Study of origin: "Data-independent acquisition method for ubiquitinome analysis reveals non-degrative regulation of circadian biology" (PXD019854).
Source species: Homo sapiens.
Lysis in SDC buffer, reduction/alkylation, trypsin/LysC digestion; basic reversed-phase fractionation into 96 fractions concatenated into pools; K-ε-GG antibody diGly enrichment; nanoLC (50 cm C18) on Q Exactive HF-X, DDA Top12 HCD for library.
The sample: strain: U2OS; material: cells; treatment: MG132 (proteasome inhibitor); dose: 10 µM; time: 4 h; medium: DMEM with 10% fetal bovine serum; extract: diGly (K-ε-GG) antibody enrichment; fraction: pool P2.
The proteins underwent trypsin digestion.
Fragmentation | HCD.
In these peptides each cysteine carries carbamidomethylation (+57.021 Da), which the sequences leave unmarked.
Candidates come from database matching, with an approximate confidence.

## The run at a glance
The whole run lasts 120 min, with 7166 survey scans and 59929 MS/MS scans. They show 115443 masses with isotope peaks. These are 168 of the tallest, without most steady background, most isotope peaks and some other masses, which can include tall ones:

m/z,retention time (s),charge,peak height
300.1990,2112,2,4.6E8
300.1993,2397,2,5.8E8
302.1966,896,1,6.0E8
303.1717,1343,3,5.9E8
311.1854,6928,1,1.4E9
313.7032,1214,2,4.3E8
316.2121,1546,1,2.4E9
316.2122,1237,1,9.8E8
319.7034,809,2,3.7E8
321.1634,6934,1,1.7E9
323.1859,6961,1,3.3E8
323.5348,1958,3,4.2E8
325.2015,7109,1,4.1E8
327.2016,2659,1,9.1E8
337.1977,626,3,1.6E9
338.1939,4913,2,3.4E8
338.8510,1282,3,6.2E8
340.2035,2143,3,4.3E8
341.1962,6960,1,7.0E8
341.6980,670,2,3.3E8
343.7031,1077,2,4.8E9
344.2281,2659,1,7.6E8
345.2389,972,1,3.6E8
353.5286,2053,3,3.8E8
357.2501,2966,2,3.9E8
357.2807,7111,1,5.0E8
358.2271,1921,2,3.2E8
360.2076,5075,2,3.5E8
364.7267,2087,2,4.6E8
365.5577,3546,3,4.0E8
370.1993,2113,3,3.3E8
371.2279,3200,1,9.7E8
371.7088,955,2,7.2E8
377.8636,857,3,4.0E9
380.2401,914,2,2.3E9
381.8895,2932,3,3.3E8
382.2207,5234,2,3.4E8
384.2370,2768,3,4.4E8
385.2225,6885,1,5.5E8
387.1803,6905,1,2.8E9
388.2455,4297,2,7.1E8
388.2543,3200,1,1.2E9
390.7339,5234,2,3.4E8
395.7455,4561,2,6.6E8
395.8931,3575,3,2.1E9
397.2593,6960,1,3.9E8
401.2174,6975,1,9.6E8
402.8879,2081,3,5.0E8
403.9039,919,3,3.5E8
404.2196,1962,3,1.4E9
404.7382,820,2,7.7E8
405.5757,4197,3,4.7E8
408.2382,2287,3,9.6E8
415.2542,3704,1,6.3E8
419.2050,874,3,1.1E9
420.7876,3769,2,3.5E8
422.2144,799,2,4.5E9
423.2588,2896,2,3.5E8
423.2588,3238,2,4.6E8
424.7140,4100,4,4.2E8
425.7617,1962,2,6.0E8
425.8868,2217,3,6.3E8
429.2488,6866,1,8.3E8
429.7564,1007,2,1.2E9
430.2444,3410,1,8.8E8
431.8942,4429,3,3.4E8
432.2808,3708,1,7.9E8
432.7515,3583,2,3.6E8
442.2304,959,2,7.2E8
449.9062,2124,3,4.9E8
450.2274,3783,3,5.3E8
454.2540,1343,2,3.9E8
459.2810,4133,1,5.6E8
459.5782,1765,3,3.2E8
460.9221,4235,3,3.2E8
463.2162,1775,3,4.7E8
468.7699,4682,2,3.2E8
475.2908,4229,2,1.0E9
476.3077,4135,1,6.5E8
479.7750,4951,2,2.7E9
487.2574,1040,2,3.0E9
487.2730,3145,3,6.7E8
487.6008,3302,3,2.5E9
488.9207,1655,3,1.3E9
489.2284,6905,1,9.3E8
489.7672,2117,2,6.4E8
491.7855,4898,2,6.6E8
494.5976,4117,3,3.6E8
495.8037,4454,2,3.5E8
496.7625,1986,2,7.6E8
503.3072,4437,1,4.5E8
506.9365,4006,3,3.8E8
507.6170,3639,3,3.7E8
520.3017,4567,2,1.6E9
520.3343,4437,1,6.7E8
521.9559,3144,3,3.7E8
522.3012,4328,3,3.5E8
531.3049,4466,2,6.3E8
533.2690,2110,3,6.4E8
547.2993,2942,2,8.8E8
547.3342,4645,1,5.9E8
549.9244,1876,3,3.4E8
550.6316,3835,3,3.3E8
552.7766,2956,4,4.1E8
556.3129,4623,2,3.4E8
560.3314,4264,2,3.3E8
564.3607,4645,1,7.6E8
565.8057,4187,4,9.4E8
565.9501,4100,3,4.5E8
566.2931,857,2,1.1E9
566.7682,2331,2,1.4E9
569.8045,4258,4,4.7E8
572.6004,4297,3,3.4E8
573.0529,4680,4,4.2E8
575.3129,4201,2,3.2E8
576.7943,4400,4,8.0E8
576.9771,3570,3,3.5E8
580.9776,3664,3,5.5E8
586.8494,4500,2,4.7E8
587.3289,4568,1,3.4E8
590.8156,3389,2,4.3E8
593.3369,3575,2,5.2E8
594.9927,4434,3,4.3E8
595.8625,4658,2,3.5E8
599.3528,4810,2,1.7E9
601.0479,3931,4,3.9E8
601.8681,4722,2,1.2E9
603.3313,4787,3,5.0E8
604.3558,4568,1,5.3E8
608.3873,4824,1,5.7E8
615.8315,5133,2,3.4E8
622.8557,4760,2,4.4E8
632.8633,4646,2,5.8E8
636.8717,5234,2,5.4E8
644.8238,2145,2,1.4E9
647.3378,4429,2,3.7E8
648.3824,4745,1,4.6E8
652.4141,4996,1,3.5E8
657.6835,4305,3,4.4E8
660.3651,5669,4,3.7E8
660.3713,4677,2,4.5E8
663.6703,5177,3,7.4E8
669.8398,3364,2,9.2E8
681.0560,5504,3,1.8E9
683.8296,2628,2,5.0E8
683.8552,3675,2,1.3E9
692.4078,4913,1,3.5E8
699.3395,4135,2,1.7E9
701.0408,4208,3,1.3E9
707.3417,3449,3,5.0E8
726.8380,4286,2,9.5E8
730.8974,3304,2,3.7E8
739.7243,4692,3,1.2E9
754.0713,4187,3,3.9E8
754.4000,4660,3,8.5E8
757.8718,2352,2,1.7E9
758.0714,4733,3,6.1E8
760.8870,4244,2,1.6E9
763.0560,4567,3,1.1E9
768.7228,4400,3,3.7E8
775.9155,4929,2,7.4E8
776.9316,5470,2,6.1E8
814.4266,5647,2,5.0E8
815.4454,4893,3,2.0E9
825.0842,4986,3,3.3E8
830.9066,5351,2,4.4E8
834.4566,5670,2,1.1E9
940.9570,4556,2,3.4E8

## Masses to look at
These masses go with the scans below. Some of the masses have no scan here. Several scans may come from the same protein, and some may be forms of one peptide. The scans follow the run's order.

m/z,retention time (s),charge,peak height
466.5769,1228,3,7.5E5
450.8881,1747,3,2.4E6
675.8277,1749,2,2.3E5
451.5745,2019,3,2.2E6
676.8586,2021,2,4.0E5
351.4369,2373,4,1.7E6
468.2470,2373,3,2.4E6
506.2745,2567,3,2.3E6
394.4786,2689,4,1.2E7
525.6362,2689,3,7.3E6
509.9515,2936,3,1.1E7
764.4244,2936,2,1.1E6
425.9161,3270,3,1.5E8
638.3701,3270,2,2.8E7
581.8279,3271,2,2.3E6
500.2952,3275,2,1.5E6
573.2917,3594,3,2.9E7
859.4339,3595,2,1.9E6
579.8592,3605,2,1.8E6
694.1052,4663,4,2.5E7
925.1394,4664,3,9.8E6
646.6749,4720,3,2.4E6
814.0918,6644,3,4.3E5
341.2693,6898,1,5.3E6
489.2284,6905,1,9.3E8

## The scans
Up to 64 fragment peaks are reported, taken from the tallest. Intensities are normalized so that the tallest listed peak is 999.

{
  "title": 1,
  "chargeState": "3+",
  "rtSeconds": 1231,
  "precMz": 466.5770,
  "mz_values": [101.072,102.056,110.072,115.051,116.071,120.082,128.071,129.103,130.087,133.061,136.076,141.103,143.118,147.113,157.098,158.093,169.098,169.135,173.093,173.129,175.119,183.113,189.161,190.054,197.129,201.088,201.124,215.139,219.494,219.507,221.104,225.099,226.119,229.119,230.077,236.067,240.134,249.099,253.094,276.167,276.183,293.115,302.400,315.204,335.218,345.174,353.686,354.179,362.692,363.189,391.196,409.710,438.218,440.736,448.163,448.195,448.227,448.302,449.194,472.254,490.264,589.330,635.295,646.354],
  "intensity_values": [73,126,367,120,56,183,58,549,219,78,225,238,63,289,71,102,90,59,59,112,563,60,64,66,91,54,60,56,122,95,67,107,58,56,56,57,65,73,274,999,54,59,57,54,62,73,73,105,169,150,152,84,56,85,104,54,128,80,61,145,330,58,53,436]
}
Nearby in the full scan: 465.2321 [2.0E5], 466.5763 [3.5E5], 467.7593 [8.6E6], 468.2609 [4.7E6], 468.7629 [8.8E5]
Ranking:
1) DHGK[GG]TVGVVDTR | 99%
Source protein: Probable helicase senataxin (SETX, Q7Z333)
Peak labels:
110.072  immonium H
129.103  VG-CO internal
157.098  VG internal
158.093  y1-NH3
173.129  TV-CO internal
175.119  y1
183.113  TV-H2O internal
201.124  TV internal
225.099  a2
253.094  b2
276.167  y2
391.196  y3
472.254  y4-H2O
490.264  y4
589.330  y5
635.295  b5-H2O
646.354  y6

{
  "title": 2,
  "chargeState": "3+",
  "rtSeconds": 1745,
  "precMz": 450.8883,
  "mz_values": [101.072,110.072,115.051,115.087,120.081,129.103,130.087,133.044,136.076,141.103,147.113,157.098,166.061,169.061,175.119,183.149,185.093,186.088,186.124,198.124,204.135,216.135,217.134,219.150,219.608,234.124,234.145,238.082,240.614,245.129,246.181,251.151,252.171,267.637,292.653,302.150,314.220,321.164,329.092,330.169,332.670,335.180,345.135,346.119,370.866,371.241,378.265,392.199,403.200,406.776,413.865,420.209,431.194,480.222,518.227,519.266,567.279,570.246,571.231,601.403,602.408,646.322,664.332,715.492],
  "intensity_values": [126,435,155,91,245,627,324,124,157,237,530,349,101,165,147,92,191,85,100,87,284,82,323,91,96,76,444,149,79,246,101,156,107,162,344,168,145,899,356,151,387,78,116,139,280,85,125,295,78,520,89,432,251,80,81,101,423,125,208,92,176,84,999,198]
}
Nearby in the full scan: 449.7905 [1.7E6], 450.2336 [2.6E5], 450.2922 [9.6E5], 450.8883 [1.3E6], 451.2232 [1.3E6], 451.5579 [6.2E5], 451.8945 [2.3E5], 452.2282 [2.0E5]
Ranking:
1) QGCK[GG]VPFGESK | 99%
Source protein: Probable helicase senataxin (SETX, Q7Z333)
Peak labels:
101.072  a1
120.081  immonium F
129.103  y1-H2O
130.087  y1-NH3
133.044  immonium C(cam)
147.113  y1
169.061  b2-NH3
186.088  b2
216.135  y2-H2O
234.145  y2
302.150  PFG internal
329.092  b3-NH3
332.670  y6²⁺
346.119  b3
420.209  y4
431.194  PFGE internal
518.227  PFGES internal
567.279  y5
570.246  b4-H2O
571.231  b4-NH3
646.322  y6-H2O
664.332  y6

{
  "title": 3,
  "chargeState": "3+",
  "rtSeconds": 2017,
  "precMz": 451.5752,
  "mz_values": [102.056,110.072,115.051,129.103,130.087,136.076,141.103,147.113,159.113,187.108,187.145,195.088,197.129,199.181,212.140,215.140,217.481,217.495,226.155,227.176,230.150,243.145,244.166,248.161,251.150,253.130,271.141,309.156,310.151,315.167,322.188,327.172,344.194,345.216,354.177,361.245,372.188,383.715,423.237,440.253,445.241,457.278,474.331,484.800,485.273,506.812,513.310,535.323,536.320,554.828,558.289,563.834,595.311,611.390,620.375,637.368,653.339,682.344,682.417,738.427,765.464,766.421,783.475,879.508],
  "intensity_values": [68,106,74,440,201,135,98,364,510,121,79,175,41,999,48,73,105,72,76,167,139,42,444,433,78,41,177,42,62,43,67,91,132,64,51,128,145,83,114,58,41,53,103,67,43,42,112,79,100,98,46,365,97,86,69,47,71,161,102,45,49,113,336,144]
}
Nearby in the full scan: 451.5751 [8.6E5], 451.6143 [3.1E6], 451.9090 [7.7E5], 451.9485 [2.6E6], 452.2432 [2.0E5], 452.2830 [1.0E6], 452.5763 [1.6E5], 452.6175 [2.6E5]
Ranking:
1) SVK[GG]EISSYTPK | 99%
Source protein: Probable helicase senataxin (SETX, Q7Z333)
Peak labels:
102.056  immonium E
129.103  y1-H2O
130.087  y1-NH3
136.076  immonium Y
147.113  y1
159.113  a2
187.108  b2
226.155  y2-H2O
244.166  y2
345.216  y3
485.273  K[GG]EI internal
558.289  b4
595.311  y5
682.344  y6

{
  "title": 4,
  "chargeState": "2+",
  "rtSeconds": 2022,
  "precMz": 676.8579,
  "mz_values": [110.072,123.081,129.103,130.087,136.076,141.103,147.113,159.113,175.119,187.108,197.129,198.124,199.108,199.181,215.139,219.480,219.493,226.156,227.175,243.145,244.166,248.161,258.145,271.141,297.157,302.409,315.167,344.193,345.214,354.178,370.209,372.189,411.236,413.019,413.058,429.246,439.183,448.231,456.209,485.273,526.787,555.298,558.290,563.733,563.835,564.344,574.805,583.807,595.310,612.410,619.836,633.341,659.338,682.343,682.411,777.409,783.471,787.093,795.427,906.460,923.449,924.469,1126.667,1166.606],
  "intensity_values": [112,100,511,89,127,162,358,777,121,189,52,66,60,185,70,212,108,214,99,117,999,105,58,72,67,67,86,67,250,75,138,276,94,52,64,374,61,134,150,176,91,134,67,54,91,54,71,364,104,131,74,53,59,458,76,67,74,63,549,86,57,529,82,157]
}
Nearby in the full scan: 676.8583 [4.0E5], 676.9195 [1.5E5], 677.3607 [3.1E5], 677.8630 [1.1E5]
The same neutral mass as scan 3, in a different charge state and at about the same time. The peaks in common include scan 3's b2, b4, y1, y2, y3, y5 and y6.
Ranking:
1) SVK[GG]EISSYTPK | 99%
Source protein: Probable helicase senataxin (SETX, Q7Z333)
Peak labels:
129.103  y1-H2O
130.087  y1-NH3
136.076  immonium Y
147.113  y1
159.113  a2
187.108  b2
199.108  TP internal
226.156  y2-H2O
244.166  y2
344.193  K[GG]E-CO internal
345.214  y3
354.178  K[GG]E-H2O internal
372.189  K[GG]E internal
411.236  b3-H2O
429.246  b3
439.183  SSYT internal
485.273  K[GG]EI internal
558.290  b4
574.805  y9-H2O²⁺
583.807  y9²⁺
595.310  y5
633.341  y10²⁺
682.343  y6
777.409  y7-H2O
795.427  y7
906.460  y8-H2O
924.469  y8
1166.606  y9

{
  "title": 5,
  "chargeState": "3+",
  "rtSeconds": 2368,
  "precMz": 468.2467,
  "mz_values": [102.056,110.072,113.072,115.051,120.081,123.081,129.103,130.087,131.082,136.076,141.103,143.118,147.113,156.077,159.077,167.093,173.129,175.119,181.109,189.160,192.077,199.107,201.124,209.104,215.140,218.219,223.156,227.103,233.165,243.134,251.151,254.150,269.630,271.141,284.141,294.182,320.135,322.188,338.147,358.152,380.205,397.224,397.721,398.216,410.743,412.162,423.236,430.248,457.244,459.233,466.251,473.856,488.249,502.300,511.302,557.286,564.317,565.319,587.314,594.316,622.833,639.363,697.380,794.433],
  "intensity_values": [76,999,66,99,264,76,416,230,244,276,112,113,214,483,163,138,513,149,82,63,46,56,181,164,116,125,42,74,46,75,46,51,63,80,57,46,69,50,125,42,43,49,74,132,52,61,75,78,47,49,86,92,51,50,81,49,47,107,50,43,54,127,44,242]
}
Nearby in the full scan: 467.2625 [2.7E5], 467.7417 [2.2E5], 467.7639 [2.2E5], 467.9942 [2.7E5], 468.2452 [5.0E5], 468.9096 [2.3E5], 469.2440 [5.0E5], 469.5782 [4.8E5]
Ranking:
1) ASIEAHPWLK[GG]H | 99%
Source protein: N-lysine methyltransferase KMT5A (KMT5A, Q9NQR1)
Peak labels:
102.056  immonium E
110.072  immonium H
131.082  a2
156.077  y1
159.077  b2
254.150  b3-H2O
320.135  EAH-H2O internal
338.147  EAH internal
380.205  y2-H2O
397.224  PWL internal
397.721  y5²⁺
398.216  y2
466.251  y6²⁺
511.302  y3
557.286  y8-H2O²⁺
622.833  y9²⁺
639.363  PWLK[GG] internal
697.380  y4
794.433  y5

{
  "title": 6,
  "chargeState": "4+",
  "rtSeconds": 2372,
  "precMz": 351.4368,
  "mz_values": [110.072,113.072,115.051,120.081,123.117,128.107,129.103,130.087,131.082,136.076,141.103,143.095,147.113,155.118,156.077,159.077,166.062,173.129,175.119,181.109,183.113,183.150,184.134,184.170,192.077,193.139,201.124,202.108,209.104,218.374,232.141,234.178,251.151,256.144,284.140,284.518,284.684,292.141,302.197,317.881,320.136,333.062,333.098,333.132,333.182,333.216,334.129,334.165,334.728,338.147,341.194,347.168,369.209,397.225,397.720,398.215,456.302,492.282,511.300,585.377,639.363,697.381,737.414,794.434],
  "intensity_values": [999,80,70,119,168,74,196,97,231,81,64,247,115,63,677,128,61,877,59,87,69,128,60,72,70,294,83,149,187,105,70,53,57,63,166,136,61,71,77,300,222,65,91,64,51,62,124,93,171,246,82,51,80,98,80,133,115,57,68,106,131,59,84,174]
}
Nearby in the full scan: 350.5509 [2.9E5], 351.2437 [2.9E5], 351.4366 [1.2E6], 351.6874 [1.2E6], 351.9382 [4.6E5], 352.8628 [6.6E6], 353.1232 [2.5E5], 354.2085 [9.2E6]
Same neutral mass as scan 5, in a different charge state and at about the same time. The peaks in common include that scan's b2, y1, y2, y3, y4, y5 and y5²⁺.
Ranking:
1) ASIEAHPWLK[GG]H | 99%
Source protein: N-lysine methyltransferase KMT5A (KMT5A, Q9NQR1)
Peak labels:
110.072  immonium H
131.082  a2
156.077  y1
159.077  b2
320.136  EAH-H2O internal
338.147  EAH internal
397.225  PWL internal
397.720  y5²⁺
398.215  y2
511.300  y3
639.363  PWLK[GG] internal
697.381  y4
794.434  y5

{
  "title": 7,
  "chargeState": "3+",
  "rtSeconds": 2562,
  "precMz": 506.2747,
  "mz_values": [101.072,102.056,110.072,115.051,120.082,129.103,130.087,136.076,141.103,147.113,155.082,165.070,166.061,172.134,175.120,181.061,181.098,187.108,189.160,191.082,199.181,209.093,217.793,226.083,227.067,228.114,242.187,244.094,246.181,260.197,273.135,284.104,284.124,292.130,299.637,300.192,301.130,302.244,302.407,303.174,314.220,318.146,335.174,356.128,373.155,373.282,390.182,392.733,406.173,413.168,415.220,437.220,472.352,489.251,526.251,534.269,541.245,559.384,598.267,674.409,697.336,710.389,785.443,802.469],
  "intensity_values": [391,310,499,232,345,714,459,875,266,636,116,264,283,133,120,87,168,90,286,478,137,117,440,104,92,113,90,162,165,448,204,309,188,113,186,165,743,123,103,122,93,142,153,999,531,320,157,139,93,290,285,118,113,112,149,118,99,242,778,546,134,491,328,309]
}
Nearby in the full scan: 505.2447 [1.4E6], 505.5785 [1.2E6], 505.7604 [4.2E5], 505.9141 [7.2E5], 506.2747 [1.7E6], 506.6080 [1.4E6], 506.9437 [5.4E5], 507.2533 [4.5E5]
Ranking:
1) EPM[Oxidation]K[GG]VQDSVLIK | 98%
Source protein: Probable helicase senataxin (SETX, Q7Z333)
Peak labels:
101.072  immonium Q
102.056  a1
129.103  y1-H2O
130.087  y1-NH3
147.113  y1
209.093  b2-H2O
242.187  y2-H2O
260.197  y2
299.637  b4-H2O²⁺
300.192  SVL internal
356.128  b3-H2O
373.282  y3
392.733  y7-H2O²⁺
415.220  DSVL internal
472.352  y4
489.251  M[Oxidation]K[GG]V internal
559.384  y5
598.267  b4-H2O
674.409  y6
697.336  b5-H2O
785.443  y7-NH3
802.469  y7

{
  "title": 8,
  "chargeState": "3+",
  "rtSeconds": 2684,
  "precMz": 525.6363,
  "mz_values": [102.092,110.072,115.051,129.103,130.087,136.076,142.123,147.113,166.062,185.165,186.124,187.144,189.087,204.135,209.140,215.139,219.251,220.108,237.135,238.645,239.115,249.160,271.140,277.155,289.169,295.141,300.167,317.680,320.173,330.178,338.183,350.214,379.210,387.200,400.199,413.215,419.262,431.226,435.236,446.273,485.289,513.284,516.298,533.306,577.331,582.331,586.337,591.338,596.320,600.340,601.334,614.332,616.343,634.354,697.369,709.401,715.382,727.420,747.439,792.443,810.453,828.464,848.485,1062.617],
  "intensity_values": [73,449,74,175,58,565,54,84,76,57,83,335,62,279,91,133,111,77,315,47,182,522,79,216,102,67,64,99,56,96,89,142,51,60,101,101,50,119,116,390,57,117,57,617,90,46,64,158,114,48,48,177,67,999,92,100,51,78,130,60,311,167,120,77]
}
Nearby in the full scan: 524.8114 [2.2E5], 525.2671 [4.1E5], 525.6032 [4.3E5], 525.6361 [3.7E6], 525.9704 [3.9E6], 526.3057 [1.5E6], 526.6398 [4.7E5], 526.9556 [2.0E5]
Ranking:
1) LYVHTLTITSK[GG]GK | 99%
Source protein: GPI-anchor transamidase component PIGT (PIGT, Q969N2)
Peak labels:
110.072  immonium H
129.103  y1-H2O
130.087  y1-NH3
136.076  immonium Y
147.113  y1
186.124  y2-H2O
187.144  TL-CO internal
189.087  TS internal
204.135  y2
209.140  VH-CO internal
215.139  TL internal
237.135  VH internal
239.115  HT internal
249.160  a2
277.155  b2
300.167  K[GG]G internal
317.680  y5²⁺
320.173  VHT-H2O internal
330.178  SK[GG] internal
338.183  VHT internal
387.200  SK[GG]G internal
400.199  YVH internal
413.215  TSK[GG]-H2O internal
431.226  TSK[GG] internal
446.273  y3
485.289  a4
513.284  b4
533.306  y4
586.337  a5
591.338  y10-H2O²⁺
596.320  b5-H2O
600.340  y10²⁺
614.332  b5
616.343  y5-H2O
634.354  y5
709.401  b6-H2O
727.420  b6
747.439  y6
810.453  b7-H2O
828.464  b7
848.485  y7
1062.617  y9

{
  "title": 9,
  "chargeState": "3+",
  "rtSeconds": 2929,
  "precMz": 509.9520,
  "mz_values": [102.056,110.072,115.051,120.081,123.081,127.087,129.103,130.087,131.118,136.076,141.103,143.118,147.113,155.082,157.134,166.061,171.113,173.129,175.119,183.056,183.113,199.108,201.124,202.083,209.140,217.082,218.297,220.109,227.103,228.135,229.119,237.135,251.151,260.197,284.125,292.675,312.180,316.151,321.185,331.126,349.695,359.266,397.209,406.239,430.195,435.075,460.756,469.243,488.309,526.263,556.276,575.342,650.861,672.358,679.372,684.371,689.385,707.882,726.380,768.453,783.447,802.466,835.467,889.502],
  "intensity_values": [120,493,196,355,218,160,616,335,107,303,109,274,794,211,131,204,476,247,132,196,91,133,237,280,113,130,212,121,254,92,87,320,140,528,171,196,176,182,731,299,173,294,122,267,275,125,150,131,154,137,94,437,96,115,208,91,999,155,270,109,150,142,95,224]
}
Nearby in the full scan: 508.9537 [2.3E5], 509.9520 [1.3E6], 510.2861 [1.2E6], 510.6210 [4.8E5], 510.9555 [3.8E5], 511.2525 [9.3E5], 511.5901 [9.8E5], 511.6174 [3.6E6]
Ranking:
1) LGPEK[GG]SINSEVLK | 99%
Source protein: Probable helicase senataxin (SETX, Q7Z333)
Peak labels:
102.056  immonium E
129.103  y1-H2O
130.087  y1-NH3
143.118  a2
147.113  y1
171.113  b2
260.197  y2
284.125  GPE internal
316.151  SEV internal
331.126  NSE internal
359.266  y3
397.209  b4
430.195  NSEV internal
469.243  PEK[GG] internal
488.309  y4
526.263  GPEK[GG] internal
556.276  PEK[GG]S internal
575.342  y5
672.358  y6-NH3
679.372  y11²⁺
689.385  y6
707.882  y12²⁺
726.380  b6
802.466  y7
889.502  y8

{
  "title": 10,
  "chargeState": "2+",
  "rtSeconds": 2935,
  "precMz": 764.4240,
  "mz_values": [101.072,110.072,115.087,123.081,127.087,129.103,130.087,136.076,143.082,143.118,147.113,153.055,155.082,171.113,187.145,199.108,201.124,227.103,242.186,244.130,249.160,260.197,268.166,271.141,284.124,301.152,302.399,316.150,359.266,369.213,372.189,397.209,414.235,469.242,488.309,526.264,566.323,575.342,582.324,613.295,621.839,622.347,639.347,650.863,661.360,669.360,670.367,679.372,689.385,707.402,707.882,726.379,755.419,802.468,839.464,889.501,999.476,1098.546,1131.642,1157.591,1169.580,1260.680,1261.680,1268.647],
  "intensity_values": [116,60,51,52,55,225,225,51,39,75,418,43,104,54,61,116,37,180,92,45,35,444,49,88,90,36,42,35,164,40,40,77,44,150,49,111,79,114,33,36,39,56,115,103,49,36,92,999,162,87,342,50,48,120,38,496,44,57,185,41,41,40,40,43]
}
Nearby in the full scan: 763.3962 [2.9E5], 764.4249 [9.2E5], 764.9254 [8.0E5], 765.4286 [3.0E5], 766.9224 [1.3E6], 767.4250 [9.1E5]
Same neutral mass as scan 9, at another charge and at about the same time. Recurring here: scan 9's y3, y4, y5, y6, y7, y8, y11²⁺ and y12²⁺.
Ranking:
1) LGPEK[GG]SINSEVLK | 99%
Source protein: Probable helicase senataxin (SETX, Q7Z333)
Peak labels:
127.087  GP-CO internal
129.103  y1-H2O
130.087  y1-NH3
143.118  a2
147.113  y1
155.082  GP internal
171.113  b2
199.108  PE-CO internal
201.124  SI internal
227.103  PE internal
242.186  y2-H2O
260.197  y2
268.166  b3
284.124  GPE internal
316.150  SEV internal
359.266  y3
369.213  a4
372.189  EK[GG] internal
397.209  b4
469.242  PEK[GG] internal
488.309  y4
526.264  GPEK[GG] internal
566.323  y9²⁺
575.342  y5
621.839  y10-H2O²⁺
622.347  y10-H2O²⁺ M+1
639.347  b5
669.360  PEK[GG]SI internal
670.367  y11-H2O²⁺
679.372  y11²⁺
689.385  y6
707.882  y12²⁺
726.379  b6
755.419  parent-H2O²⁺
802.468  y7
839.464  b7
889.501  y8
1131.642  y9
1169.580  b10
1260.680  y10
1261.680  y10 M+1
1268.647  b11

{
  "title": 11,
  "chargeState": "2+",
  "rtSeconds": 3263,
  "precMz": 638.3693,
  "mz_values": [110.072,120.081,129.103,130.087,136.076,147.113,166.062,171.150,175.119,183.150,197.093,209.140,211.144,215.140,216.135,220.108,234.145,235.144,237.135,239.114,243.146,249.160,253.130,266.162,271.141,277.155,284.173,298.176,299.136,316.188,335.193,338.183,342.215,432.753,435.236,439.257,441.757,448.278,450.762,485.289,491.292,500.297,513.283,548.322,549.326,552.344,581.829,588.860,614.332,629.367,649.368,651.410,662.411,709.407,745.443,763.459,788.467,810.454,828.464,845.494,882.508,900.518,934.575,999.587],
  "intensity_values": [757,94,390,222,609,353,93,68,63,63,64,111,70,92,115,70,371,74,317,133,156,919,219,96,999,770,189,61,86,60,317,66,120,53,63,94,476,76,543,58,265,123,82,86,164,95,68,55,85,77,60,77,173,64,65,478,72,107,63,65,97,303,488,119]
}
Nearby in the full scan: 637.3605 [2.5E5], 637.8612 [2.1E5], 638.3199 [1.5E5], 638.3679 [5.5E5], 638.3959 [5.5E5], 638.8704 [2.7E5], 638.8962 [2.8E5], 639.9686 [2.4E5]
Against scan 8, this peptide measures about 299.16 Da lighter. Shared peaks include that scan's b2, b4, b5, b7 and y1. Shifted by that mass: scan 8's y4 to 234.145 (y2 here), y5 to 335.193 (y3 here), y6 to 448.278 (y4 here), y7 to 549.326 (y5 here), y9 to 763.459 (y7 here).
Ranking:
1) LYVHTLTITSK | 99%
Source protein: GPI-anchor transamidase component PIGT (PIGT, Q969N2)
Peak labels:
110.072  immonium H
129.103  y1-H2O
130.087  y1-NH3
136.076  immonium Y
147.113  y1
209.140  VH-CO internal
215.140  TL internal
216.135  y2-H2O
234.145  y2
237.135  VH internal
239.114  HT internal
249.160  a2
266.162  y5-H2O²⁺
277.155  b2
298.176  TLT-H2O internal
316.188  TLT internal
335.193  y3
338.183  VHT internal
441.757  y8-H2O²⁺
448.278  y4
450.762  y8²⁺
485.289  a4
491.292  y9-H2O²⁺
500.297  y9²⁺
513.283  b4
549.326  y5
581.829  y10²⁺
614.332  b5
629.367  parent-H2O²⁺
662.411  y6
709.407  b6-H2O
745.443  y7-H2O
763.459  y7
810.454  b7-H2O
828.464  b7
882.508  y8-H2O
900.518  y8
999.587  y9

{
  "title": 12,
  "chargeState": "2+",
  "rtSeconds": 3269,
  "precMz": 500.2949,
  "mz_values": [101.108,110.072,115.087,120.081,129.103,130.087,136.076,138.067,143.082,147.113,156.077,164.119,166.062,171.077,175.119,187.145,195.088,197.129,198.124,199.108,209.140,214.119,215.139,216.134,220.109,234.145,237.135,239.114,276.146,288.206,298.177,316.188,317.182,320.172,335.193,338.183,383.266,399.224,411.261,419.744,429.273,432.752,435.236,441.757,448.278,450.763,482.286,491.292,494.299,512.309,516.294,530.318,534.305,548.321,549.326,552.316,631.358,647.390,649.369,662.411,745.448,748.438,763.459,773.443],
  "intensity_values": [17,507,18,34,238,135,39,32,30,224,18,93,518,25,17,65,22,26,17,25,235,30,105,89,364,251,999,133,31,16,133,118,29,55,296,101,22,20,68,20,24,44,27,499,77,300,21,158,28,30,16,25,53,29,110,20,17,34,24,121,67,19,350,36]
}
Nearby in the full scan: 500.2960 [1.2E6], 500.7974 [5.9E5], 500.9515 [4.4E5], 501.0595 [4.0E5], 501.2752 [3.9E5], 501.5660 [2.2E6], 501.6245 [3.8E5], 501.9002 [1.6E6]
Against scan 11, the neutral mass is about 276.15 Da lighter. Recurring here: scan 11's y1, y2, y3, y4, y5, y6, y7 and y8²⁺. Shifted by that mass: scan 11's b4 to 237.135 (b2 here), b5 to 338.183 (b3 here), b7 to 552.316 (b5 here).
Ranking:
1) VHTLTITSK | 99%
Source protein: GPI-anchor transamidase component PIGT (PIGT, Q969N2)
Peak labels:
101.108  immonium K
110.072  immonium H
129.103  y1-H2O
130.087  y1-NH3
147.113  y1
187.145  TL-CO internal
197.129  TL-H2O internal
209.140  a2
215.139  TL internal
216.134  y2-H2O
234.145  y2
237.135  b2
239.114  HT internal
298.177  TLT-H2O internal
316.188  TLT internal
317.182  y3-H2O
320.172  b3-H2O
335.193  y3
338.183  b3
429.273  TLTI internal
441.757  y8-H2O²⁺
448.278  y4
450.763  y8²⁺
491.292  parent-H2O²⁺
534.305  b5-H2O
549.326  y5
552.316  b5
647.390  b6-H2O
662.411  y6
745.448  y7-H2O
748.438  b7-H2O
763.459  y7

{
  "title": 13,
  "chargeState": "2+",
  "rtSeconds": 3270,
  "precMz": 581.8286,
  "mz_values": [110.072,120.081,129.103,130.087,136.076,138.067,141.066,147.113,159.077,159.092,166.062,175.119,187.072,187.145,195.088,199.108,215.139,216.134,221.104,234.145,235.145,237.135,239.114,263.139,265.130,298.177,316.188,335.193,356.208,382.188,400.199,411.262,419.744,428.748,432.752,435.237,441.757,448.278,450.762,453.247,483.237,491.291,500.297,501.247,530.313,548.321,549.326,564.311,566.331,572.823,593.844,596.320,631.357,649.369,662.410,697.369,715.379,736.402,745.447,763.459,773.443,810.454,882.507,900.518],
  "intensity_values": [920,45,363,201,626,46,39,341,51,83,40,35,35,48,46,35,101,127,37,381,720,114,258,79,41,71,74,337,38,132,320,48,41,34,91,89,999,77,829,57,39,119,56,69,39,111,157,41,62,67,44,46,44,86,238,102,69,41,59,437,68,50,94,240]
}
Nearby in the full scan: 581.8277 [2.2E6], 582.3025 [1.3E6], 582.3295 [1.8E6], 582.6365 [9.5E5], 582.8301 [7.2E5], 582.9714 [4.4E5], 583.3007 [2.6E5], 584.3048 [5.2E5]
Compared with scan 11, the neutral mass is about 113.08 Da lighter. The two peak together, so the shorter may have broken off the longer in the ion source. The peaks in common include scan 11's y3, y4, y5, y6, y7, y8, y8²⁺ and y9²⁺. Shifted by that mass: that scan's b4 to 400.199 (b3 here), b5 to 501.247 (b4 here), b7 to 715.379 (b6 here).
Ranking:
1) YVHTLTITSK | 99%
Source protein: GPI-anchor transamidase component PIGT (PIGT, Q969N2)
Peak labels:
110.072  immonium H
129.103  y1-H2O
130.087  y1-NH3
136.076  immonium Y
147.113  y1
187.145  TL-CO internal
215.139  TL internal
216.134  y2-H2O
221.104  HT-H2O internal
234.145  y2
235.145  a2
237.135  VH internal
239.114  HT internal
263.139  b2
298.177  TLT-H2O internal
316.188  TLT internal
335.193  y3
382.188  b3-H2O
400.199  b3
441.757  y8-H2O²⁺
448.278  y4
450.762  y8²⁺
453.247  HTLT internal
483.237  b4-H2O
491.291  y9-H2O²⁺
500.297  y9²⁺
501.247  b4
549.326  y5
572.823  parent-H2O²⁺
596.320  b5-H2O
662.410  y6
697.369  b6-H2O
715.379  b6
745.447  y7-H2O
763.459  y7
810.454  b7-H2O
882.507  y8-H2O
900.518  y8

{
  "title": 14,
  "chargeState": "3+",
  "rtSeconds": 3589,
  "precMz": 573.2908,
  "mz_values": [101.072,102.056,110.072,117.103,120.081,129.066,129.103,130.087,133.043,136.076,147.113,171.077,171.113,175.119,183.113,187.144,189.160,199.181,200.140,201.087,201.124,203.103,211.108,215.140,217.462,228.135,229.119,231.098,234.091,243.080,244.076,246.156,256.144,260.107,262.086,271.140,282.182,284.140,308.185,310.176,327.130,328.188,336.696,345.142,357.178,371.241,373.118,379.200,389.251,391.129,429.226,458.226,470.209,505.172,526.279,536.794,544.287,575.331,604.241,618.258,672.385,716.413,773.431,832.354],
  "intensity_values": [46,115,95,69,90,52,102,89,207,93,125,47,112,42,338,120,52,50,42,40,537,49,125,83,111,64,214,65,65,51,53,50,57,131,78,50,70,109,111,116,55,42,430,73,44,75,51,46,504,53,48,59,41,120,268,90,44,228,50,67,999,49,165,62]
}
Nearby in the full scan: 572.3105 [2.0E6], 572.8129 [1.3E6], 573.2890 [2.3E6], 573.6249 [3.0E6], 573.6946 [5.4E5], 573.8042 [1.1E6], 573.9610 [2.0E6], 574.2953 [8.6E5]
Ranking:
1) EVVCTENLTPWK[GG]K | 99%
Source protein: GPI-anchor transamidase component PIGT (PIGT, Q969N2)
Peak labels:
102.056  a1
129.103  y1-H2O
130.087  y1-NH3
133.043  immonium C(cam)
147.113  y1
187.144  LT-CO internal
200.140  NL-CO internal
201.124  a2
203.103  TE-CO internal
211.108  b2-H2O
215.140  LT internal
228.135  NL internal
229.119  b2
231.098  TE internal
234.091  CT-CO internal
244.076  CT-H2O internal
256.144  PW-CO internal
260.107  VC internal
262.086  CT internal
284.140  PW internal
310.176  b3-H2O
327.130  TEN-H2O internal
328.188  b3
336.696  y4²⁺
345.142  TEN internal
357.178  ENL internal
371.241  y2-H2O
373.118  CTE-H2O internal
389.251  y2
391.129  CTE internal
429.226  WK[GG] internal
458.226  TENL internal
470.209  b4-H2O
505.172  CTEN internal
526.279  PWK[GG] internal
575.331  y3
672.385  y4
773.431  y5
832.354  b7

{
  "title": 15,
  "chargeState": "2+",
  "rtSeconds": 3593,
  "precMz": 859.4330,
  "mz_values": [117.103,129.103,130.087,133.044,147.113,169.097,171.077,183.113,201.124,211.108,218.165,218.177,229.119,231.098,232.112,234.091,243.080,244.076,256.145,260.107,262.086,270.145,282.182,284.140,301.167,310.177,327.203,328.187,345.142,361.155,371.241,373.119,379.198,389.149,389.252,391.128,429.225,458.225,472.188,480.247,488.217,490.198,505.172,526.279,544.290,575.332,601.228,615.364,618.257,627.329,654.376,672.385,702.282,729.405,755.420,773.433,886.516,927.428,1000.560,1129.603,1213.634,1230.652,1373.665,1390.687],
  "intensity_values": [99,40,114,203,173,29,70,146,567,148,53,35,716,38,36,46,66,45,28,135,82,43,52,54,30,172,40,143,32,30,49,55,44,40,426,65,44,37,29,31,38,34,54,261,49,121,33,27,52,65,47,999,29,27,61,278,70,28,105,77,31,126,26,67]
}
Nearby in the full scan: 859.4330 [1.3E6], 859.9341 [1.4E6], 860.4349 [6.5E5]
The same neutral mass as scan 14, at another charge and at about the same time. Recurring here: scan 14's b2, b3, y1, y2, y3, y4 and y5.
Ranking:
1) EVVCTENLTPWK[GG]K | 99%
Source protein: GPI-anchor transamidase component PIGT (PIGT, Q969N2)
Peak labels:
129.103  y1-H2O
130.087  y1-NH3
133.044  immonium C(cam)
147.113  y1
201.124  a2
211.108  b2-H2O
229.119  b2
231.098  TE internal
232.112  VC-CO internal
234.091  CT-CO internal
244.076  CT-H2O internal
256.145  PW-CO internal
260.107  VC internal
262.086  CT internal
284.140  PW internal
310.177  b3-H2O
328.187  b3
345.142  TEN internal
361.155  VCT internal
371.241  y2-H2O
373.119  CTE-H2O internal
389.252  y2
391.128  CTE internal
429.225  WK[GG] internal
458.225  TENL internal
488.217  b4
490.198  VCTE internal
505.172  CTEN internal
526.279  PWK[GG] internal
575.332  y3
627.329  TPWK[GG] internal
654.376  y4-H2O
672.385  y4
755.420  y5-H2O
773.433  y5
886.516  y6
927.428  b8-H2O
1000.560  y7
1129.603  y8
1213.634  y9-NH3
1230.652  y9
1373.665  y10-NH3
1390.687  y10

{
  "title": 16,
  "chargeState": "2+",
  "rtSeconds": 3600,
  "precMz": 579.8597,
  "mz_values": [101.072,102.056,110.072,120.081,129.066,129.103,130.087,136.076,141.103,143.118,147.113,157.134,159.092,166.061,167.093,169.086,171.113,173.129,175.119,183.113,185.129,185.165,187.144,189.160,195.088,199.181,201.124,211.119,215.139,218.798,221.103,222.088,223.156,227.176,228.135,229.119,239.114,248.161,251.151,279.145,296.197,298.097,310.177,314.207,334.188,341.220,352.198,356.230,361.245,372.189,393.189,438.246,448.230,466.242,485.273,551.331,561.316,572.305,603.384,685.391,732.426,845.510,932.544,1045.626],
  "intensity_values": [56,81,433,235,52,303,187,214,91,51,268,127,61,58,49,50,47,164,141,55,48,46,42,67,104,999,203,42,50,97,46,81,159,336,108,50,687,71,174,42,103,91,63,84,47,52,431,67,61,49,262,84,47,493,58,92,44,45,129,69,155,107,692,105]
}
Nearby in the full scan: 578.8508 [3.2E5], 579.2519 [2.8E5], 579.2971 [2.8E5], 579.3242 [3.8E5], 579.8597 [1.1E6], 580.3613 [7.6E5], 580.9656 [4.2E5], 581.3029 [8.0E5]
Ranking:
1) ILSLEK[GG]LTK | 99%
Source protein: Probable helicase senataxin (SETX, Q7Z333)
Peak labels:
102.056  immonium E
129.103  y1-H2O
130.087  y1-NH3
147.113  y1
199.181  a2
227.176  b2
248.161  y2
296.197  b3-H2O
314.207  b3
361.245  y3
485.273  LEK[GG] internal
572.305  SLEK[GG] internal
603.384  y4
732.426  y5
845.510  y6
932.544  y7
1045.626  y8

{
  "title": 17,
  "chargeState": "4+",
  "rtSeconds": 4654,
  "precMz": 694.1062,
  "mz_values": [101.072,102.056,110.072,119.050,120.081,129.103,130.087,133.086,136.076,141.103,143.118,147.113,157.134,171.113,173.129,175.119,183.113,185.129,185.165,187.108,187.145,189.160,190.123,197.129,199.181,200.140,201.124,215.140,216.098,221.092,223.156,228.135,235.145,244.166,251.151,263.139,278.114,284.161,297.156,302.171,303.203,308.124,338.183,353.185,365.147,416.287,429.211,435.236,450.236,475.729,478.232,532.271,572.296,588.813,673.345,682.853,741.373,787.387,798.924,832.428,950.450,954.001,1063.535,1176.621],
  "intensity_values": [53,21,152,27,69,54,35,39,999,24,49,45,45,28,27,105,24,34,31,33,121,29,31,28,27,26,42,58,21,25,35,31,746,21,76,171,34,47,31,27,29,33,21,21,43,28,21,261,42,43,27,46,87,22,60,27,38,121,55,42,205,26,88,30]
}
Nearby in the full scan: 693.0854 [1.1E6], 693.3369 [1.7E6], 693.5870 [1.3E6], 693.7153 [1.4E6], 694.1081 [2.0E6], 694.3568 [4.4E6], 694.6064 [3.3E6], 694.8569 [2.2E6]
Ranking:
1) YVSGYGLQK[GG]GELSTLLYNTHPYR | 99%
Source protein: GPI-anchor transamidase component PIGT (PIGT, Q969N2)
Peak labels:
101.072  immonium Q
102.056  immonium E
110.072  immonium H
136.076  immonium Y
143.118  GL-CO internal
171.113  GL internal
173.129  LS-CO internal
175.119  y1
183.113  LS-H2O internal
187.108  VS internal
187.145  TL-CO internal
197.129  TL-H2O internal
201.124  LS internal
215.140  TL internal
216.098  NT internal
221.092  GY internal
235.145  a2
263.139  b2
278.114  YN internal
284.161  LST-H2O internal
302.171  LST internal
308.124  SGY internal
338.183  y2
365.147  SGYG internal
429.211  K[GG]GE internal
435.236  y3
475.729  y7²⁺
532.271  y8²⁺
572.296  y4
588.813  y9²⁺
673.345  y5
682.853  y11²⁺
787.387  y6
832.428  y14²⁺
950.450  y7
1063.535  y8
1176.621  y9

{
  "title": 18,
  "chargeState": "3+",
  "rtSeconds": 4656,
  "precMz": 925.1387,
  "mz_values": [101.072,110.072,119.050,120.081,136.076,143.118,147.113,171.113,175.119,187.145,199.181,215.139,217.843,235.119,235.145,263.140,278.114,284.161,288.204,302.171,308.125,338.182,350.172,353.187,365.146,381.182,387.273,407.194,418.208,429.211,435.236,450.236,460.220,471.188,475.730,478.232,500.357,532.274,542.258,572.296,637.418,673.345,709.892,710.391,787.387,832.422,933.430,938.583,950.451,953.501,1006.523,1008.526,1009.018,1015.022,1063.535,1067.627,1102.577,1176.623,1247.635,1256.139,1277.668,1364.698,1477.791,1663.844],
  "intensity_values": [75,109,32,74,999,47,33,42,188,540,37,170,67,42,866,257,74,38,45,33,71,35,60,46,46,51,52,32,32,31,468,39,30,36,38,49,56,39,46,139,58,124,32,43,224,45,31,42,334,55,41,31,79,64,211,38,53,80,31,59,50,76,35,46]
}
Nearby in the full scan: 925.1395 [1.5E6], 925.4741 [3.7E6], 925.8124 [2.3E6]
The same neutral mass as scan 17, in a different charge state and at about the same time. Recurring here: scan 17's y5, y6, y7, y7²⁺, y8, y8²⁺, y9 and y14²⁺.
Ranking:
1) YVSGYGLQK[GG]GELSTLLYNTHPYR | 99%
Source protein: GPI-anchor transamidase component PIGT (PIGT, Q969N2)
Peak labels:
101.072  immonium Q
110.072  immonium H
136.076  immonium Y
143.118  GL-CO internal
171.113  GL internal
175.119  y1
187.145  TL-CO internal
215.139  TL internal
235.119  HP internal
235.145  a2
263.140  b2
278.114  YN internal
284.161  LST-H2O internal
302.171  LST internal
308.125  SGY internal
338.182  y2
350.172  b3
365.146  SGYG internal
407.194  b4
418.208  y3-NH3
429.211  K[GG]GE internal
435.236  y3
475.730  y7²⁺
532.274  y8²⁺
572.296  y4
673.345  y5
787.387  y6
832.422  y14²⁺
933.430  y7-NH3
950.451  y7
953.501  y15²⁺
1008.526  y16-H2O²⁺
1009.018  y16-NH3²⁺
1063.535  y8
1102.577  y18²⁺
1176.623  y9
1247.635  y21-NH3²⁺
1256.139  y21²⁺
1277.668  y10
1364.698  y11
1477.791  y12
1663.844  y14

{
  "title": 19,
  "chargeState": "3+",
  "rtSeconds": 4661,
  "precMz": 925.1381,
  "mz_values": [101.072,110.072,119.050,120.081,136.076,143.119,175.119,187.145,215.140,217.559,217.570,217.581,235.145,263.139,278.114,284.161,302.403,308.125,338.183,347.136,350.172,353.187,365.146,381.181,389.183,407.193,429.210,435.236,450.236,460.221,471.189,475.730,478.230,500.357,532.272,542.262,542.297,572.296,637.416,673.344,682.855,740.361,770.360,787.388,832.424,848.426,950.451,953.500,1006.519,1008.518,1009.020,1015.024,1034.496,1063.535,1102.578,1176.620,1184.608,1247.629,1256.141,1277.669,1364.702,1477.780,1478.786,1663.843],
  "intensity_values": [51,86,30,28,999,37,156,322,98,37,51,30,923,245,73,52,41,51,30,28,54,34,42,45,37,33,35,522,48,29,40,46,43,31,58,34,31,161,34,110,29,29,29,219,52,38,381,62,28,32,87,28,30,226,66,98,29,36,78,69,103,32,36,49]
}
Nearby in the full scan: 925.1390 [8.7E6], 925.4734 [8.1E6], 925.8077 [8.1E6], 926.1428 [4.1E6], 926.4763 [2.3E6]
Same precursor as scan 18 and at about the same time. Recurring here: scan 18's y10, y11, y12, y14, y14²⁺, y15²⁺, y18²⁺ and y21²⁺.
Ranking:
1) YVSGYGLQK[GG]GELSTLLYNTHPYR | 99%
Source protein: GPI-anchor transamidase component PIGT (PIGT, Q969N2)
Peak labels:
101.072  immonium Q
110.072  immonium H
136.076  immonium Y
175.119  y1
187.145  TL-CO internal
215.140  TL internal
235.145  a2
263.139  b2
278.114  YN internal
308.125  SGY internal
338.183  y2
350.172  b3
365.146  SGYG internal
389.183  b4-H2O
407.193  b4
429.210  K[GG]GE internal
435.236  y3
475.730  y7²⁺
532.272  y8²⁺
542.297  K[GG]GEL internal
572.296  y4
673.344  y5
682.855  y11²⁺
740.361  b7
770.360  y6-NH3
787.388  y6
832.424  y14²⁺
950.451  y7
953.500  y15²⁺
1008.518  y16-H2O²⁺
1009.020  y16-NH3²⁺
1063.535  y8
1102.578  y18²⁺
1176.620  y9
1247.629  y21-NH3²⁺
1256.141  y21²⁺
1277.669  y10
1364.702  y11
1477.780  y12
1478.786  y12 M+1
1663.843  y14

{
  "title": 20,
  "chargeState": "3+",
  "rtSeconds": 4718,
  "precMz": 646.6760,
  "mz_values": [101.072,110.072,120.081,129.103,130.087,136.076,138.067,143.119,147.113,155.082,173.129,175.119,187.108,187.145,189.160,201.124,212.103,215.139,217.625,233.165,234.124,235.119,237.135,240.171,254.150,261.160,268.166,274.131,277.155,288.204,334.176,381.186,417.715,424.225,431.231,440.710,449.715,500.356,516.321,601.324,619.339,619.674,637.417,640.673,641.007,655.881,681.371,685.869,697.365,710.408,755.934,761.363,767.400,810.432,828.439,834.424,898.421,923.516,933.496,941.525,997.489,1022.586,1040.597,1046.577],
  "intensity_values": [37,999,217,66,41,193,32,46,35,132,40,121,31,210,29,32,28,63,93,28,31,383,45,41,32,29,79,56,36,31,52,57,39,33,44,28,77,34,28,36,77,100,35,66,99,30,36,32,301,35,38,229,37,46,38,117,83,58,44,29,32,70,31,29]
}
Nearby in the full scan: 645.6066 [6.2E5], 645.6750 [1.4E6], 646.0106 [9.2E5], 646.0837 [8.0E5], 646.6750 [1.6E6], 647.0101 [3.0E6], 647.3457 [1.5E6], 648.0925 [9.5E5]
Ranking:
1) HPGIYLFLVHPNEM[Oxidation]VR | 99%
Source protein: Probable helicase senataxin (SETX, Q7Z333)
Peak labels:
110.072  immonium H
120.081  immonium F
136.076  immonium Y
155.082  PG internal
175.119  y1
212.103  PN internal
233.165  LF-CO internal
235.119  b2
237.135  VH internal
261.160  LF internal
268.166  PGI internal
274.131  b3-H2O
277.155  IY internal
334.176  GIY internal
381.186  y6²⁺
417.715  y7-CH4SO²⁺
424.225  YLF internal
431.231  PGIY internal
440.710  y7-H2O²⁺
449.715  y7²⁺
640.673  parent-H2O³⁺
641.007  parent-H2O³⁺ M+1
681.371  b6
685.869  y11²⁺
697.365  y6-CH4SO
761.363  y6
767.400  y12²⁺
810.432  b7-H2O
828.439  b7
834.424  y7-CH4SO
898.421  y7
923.516  b8-H2O
933.496  y8-CH4SO
941.525  b8
997.489  y8
1022.586  b9-H2O
1040.597  b9
1046.577  y9-CH4SO

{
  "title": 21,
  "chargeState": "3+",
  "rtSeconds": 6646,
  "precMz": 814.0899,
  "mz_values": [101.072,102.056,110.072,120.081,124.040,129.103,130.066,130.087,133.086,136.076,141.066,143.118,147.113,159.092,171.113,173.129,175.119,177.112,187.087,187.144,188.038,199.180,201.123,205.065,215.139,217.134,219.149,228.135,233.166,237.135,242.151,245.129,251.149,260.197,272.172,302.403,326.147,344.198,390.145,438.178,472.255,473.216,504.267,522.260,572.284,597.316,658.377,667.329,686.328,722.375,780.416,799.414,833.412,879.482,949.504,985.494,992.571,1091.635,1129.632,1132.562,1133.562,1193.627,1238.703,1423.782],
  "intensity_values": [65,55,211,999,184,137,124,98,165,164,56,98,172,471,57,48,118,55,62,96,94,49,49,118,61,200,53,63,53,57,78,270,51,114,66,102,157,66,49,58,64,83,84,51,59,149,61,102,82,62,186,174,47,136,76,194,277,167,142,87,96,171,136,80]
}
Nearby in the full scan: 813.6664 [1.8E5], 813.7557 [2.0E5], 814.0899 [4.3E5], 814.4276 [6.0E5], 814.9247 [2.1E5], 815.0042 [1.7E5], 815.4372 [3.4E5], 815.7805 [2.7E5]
Ranking:
1) VHNSTFLWFIPFVQSLM[Oxidation]DLK via the M+2 peak | 90%
Source protein: Probable helicase senataxin (SETX, Q7Z333)
Peak labels:
101.072  immonium Q
110.072  immonium H
120.081  immonium F
129.103  y1-H2O
130.087  y1-NH3
147.113  y1
159.092  immonium W
173.129  SL-CO internal
201.123  SL internal
217.134  PF-CO internal
228.135  VQ internal
237.135  b2
245.129  PF internal
260.197  y2
344.198  PFV internal
472.255  PFVQ internal
522.260  y4
597.316  y10²⁺
658.377  y6-CH4SO
686.328  b6
722.375  y6
799.414  b7
833.412  y7-NH3
949.504  y8
985.494  b8
1129.632  y10-CH4SO
1132.562  b9
1133.562  b9 M+1
1193.627  y10

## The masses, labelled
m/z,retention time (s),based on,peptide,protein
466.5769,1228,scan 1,DHGK[GG]TVGVVDTR,SETX
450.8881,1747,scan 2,QGCK[GG]VPFGESK,SETX
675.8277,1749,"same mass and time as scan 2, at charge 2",QGCK[GG]VPFGESK,SETX
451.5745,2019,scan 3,SVK[GG]EISSYTPK,SETX
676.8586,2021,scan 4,SVK[GG]EISSYTPK,SETX
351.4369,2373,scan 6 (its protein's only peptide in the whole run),ASIEAHPWLK[GG]H,KMT5A (rests on one peptide)
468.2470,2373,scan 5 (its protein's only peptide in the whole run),ASIEAHPWLK[GG]H,KMT5A (rests on one peptide)
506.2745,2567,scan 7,EPM[Oxidation]K[GG]VQDSVLIK,SETX
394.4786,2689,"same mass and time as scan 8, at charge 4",LYVHTLTITSK[GG]GK,PIGT
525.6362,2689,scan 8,LYVHTLTITSK[GG]GK,PIGT
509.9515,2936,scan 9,LGPEK[GG]SINSEVLK,SETX
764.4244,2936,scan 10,LGPEK[GG]SINSEVLK,SETX
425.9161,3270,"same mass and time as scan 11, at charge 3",LYVHTLTITSK,PIGT
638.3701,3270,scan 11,LYVHTLTITSK,PIGT
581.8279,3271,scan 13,YVHTLTITSK,PIGT
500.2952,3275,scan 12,VHTLTITSK,PIGT
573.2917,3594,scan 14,EVVCTENLTPWK[GG]K,PIGT
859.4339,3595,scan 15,EVVCTENLTPWK[GG]K,PIGT
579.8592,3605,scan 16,ILSLEK[GG]LTK,SETX
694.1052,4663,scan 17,YVSGYGLQK[GG]GELSTLLYNTHPYR,PIGT
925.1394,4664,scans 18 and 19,YVSGYGLQK[GG]GELSTLLYNTHPYR,PIGT
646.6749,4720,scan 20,HPGIYLFLVHPNEM[Oxidation]VR,SETX
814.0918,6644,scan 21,VHNSTFLWFIPFVQSLM[Oxidation]DLK via the M+2 peak,SETX
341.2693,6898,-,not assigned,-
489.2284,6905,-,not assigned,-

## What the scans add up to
- Scans 1, 2, 3, 4, 7, 9, 10, 16, 20 and 21: 8 peptides of Probable helicase senataxin (SETX, Q7Z333). These scans cover residues 153-168, 403-422, 648-659, 714-724, 1027-1035, 1312-1323, 1670-1680 and 2046-2058 of its 2677 residues.
- Scans 8, 11, 12, 13, 14, 15, 17, 18 and 19: 6 peptides of GPI-anchor transamidase component PIGT (PIGT, Q969N2). These scans cover residues 179-191, 357-379 and 395-407 of its 578 residues.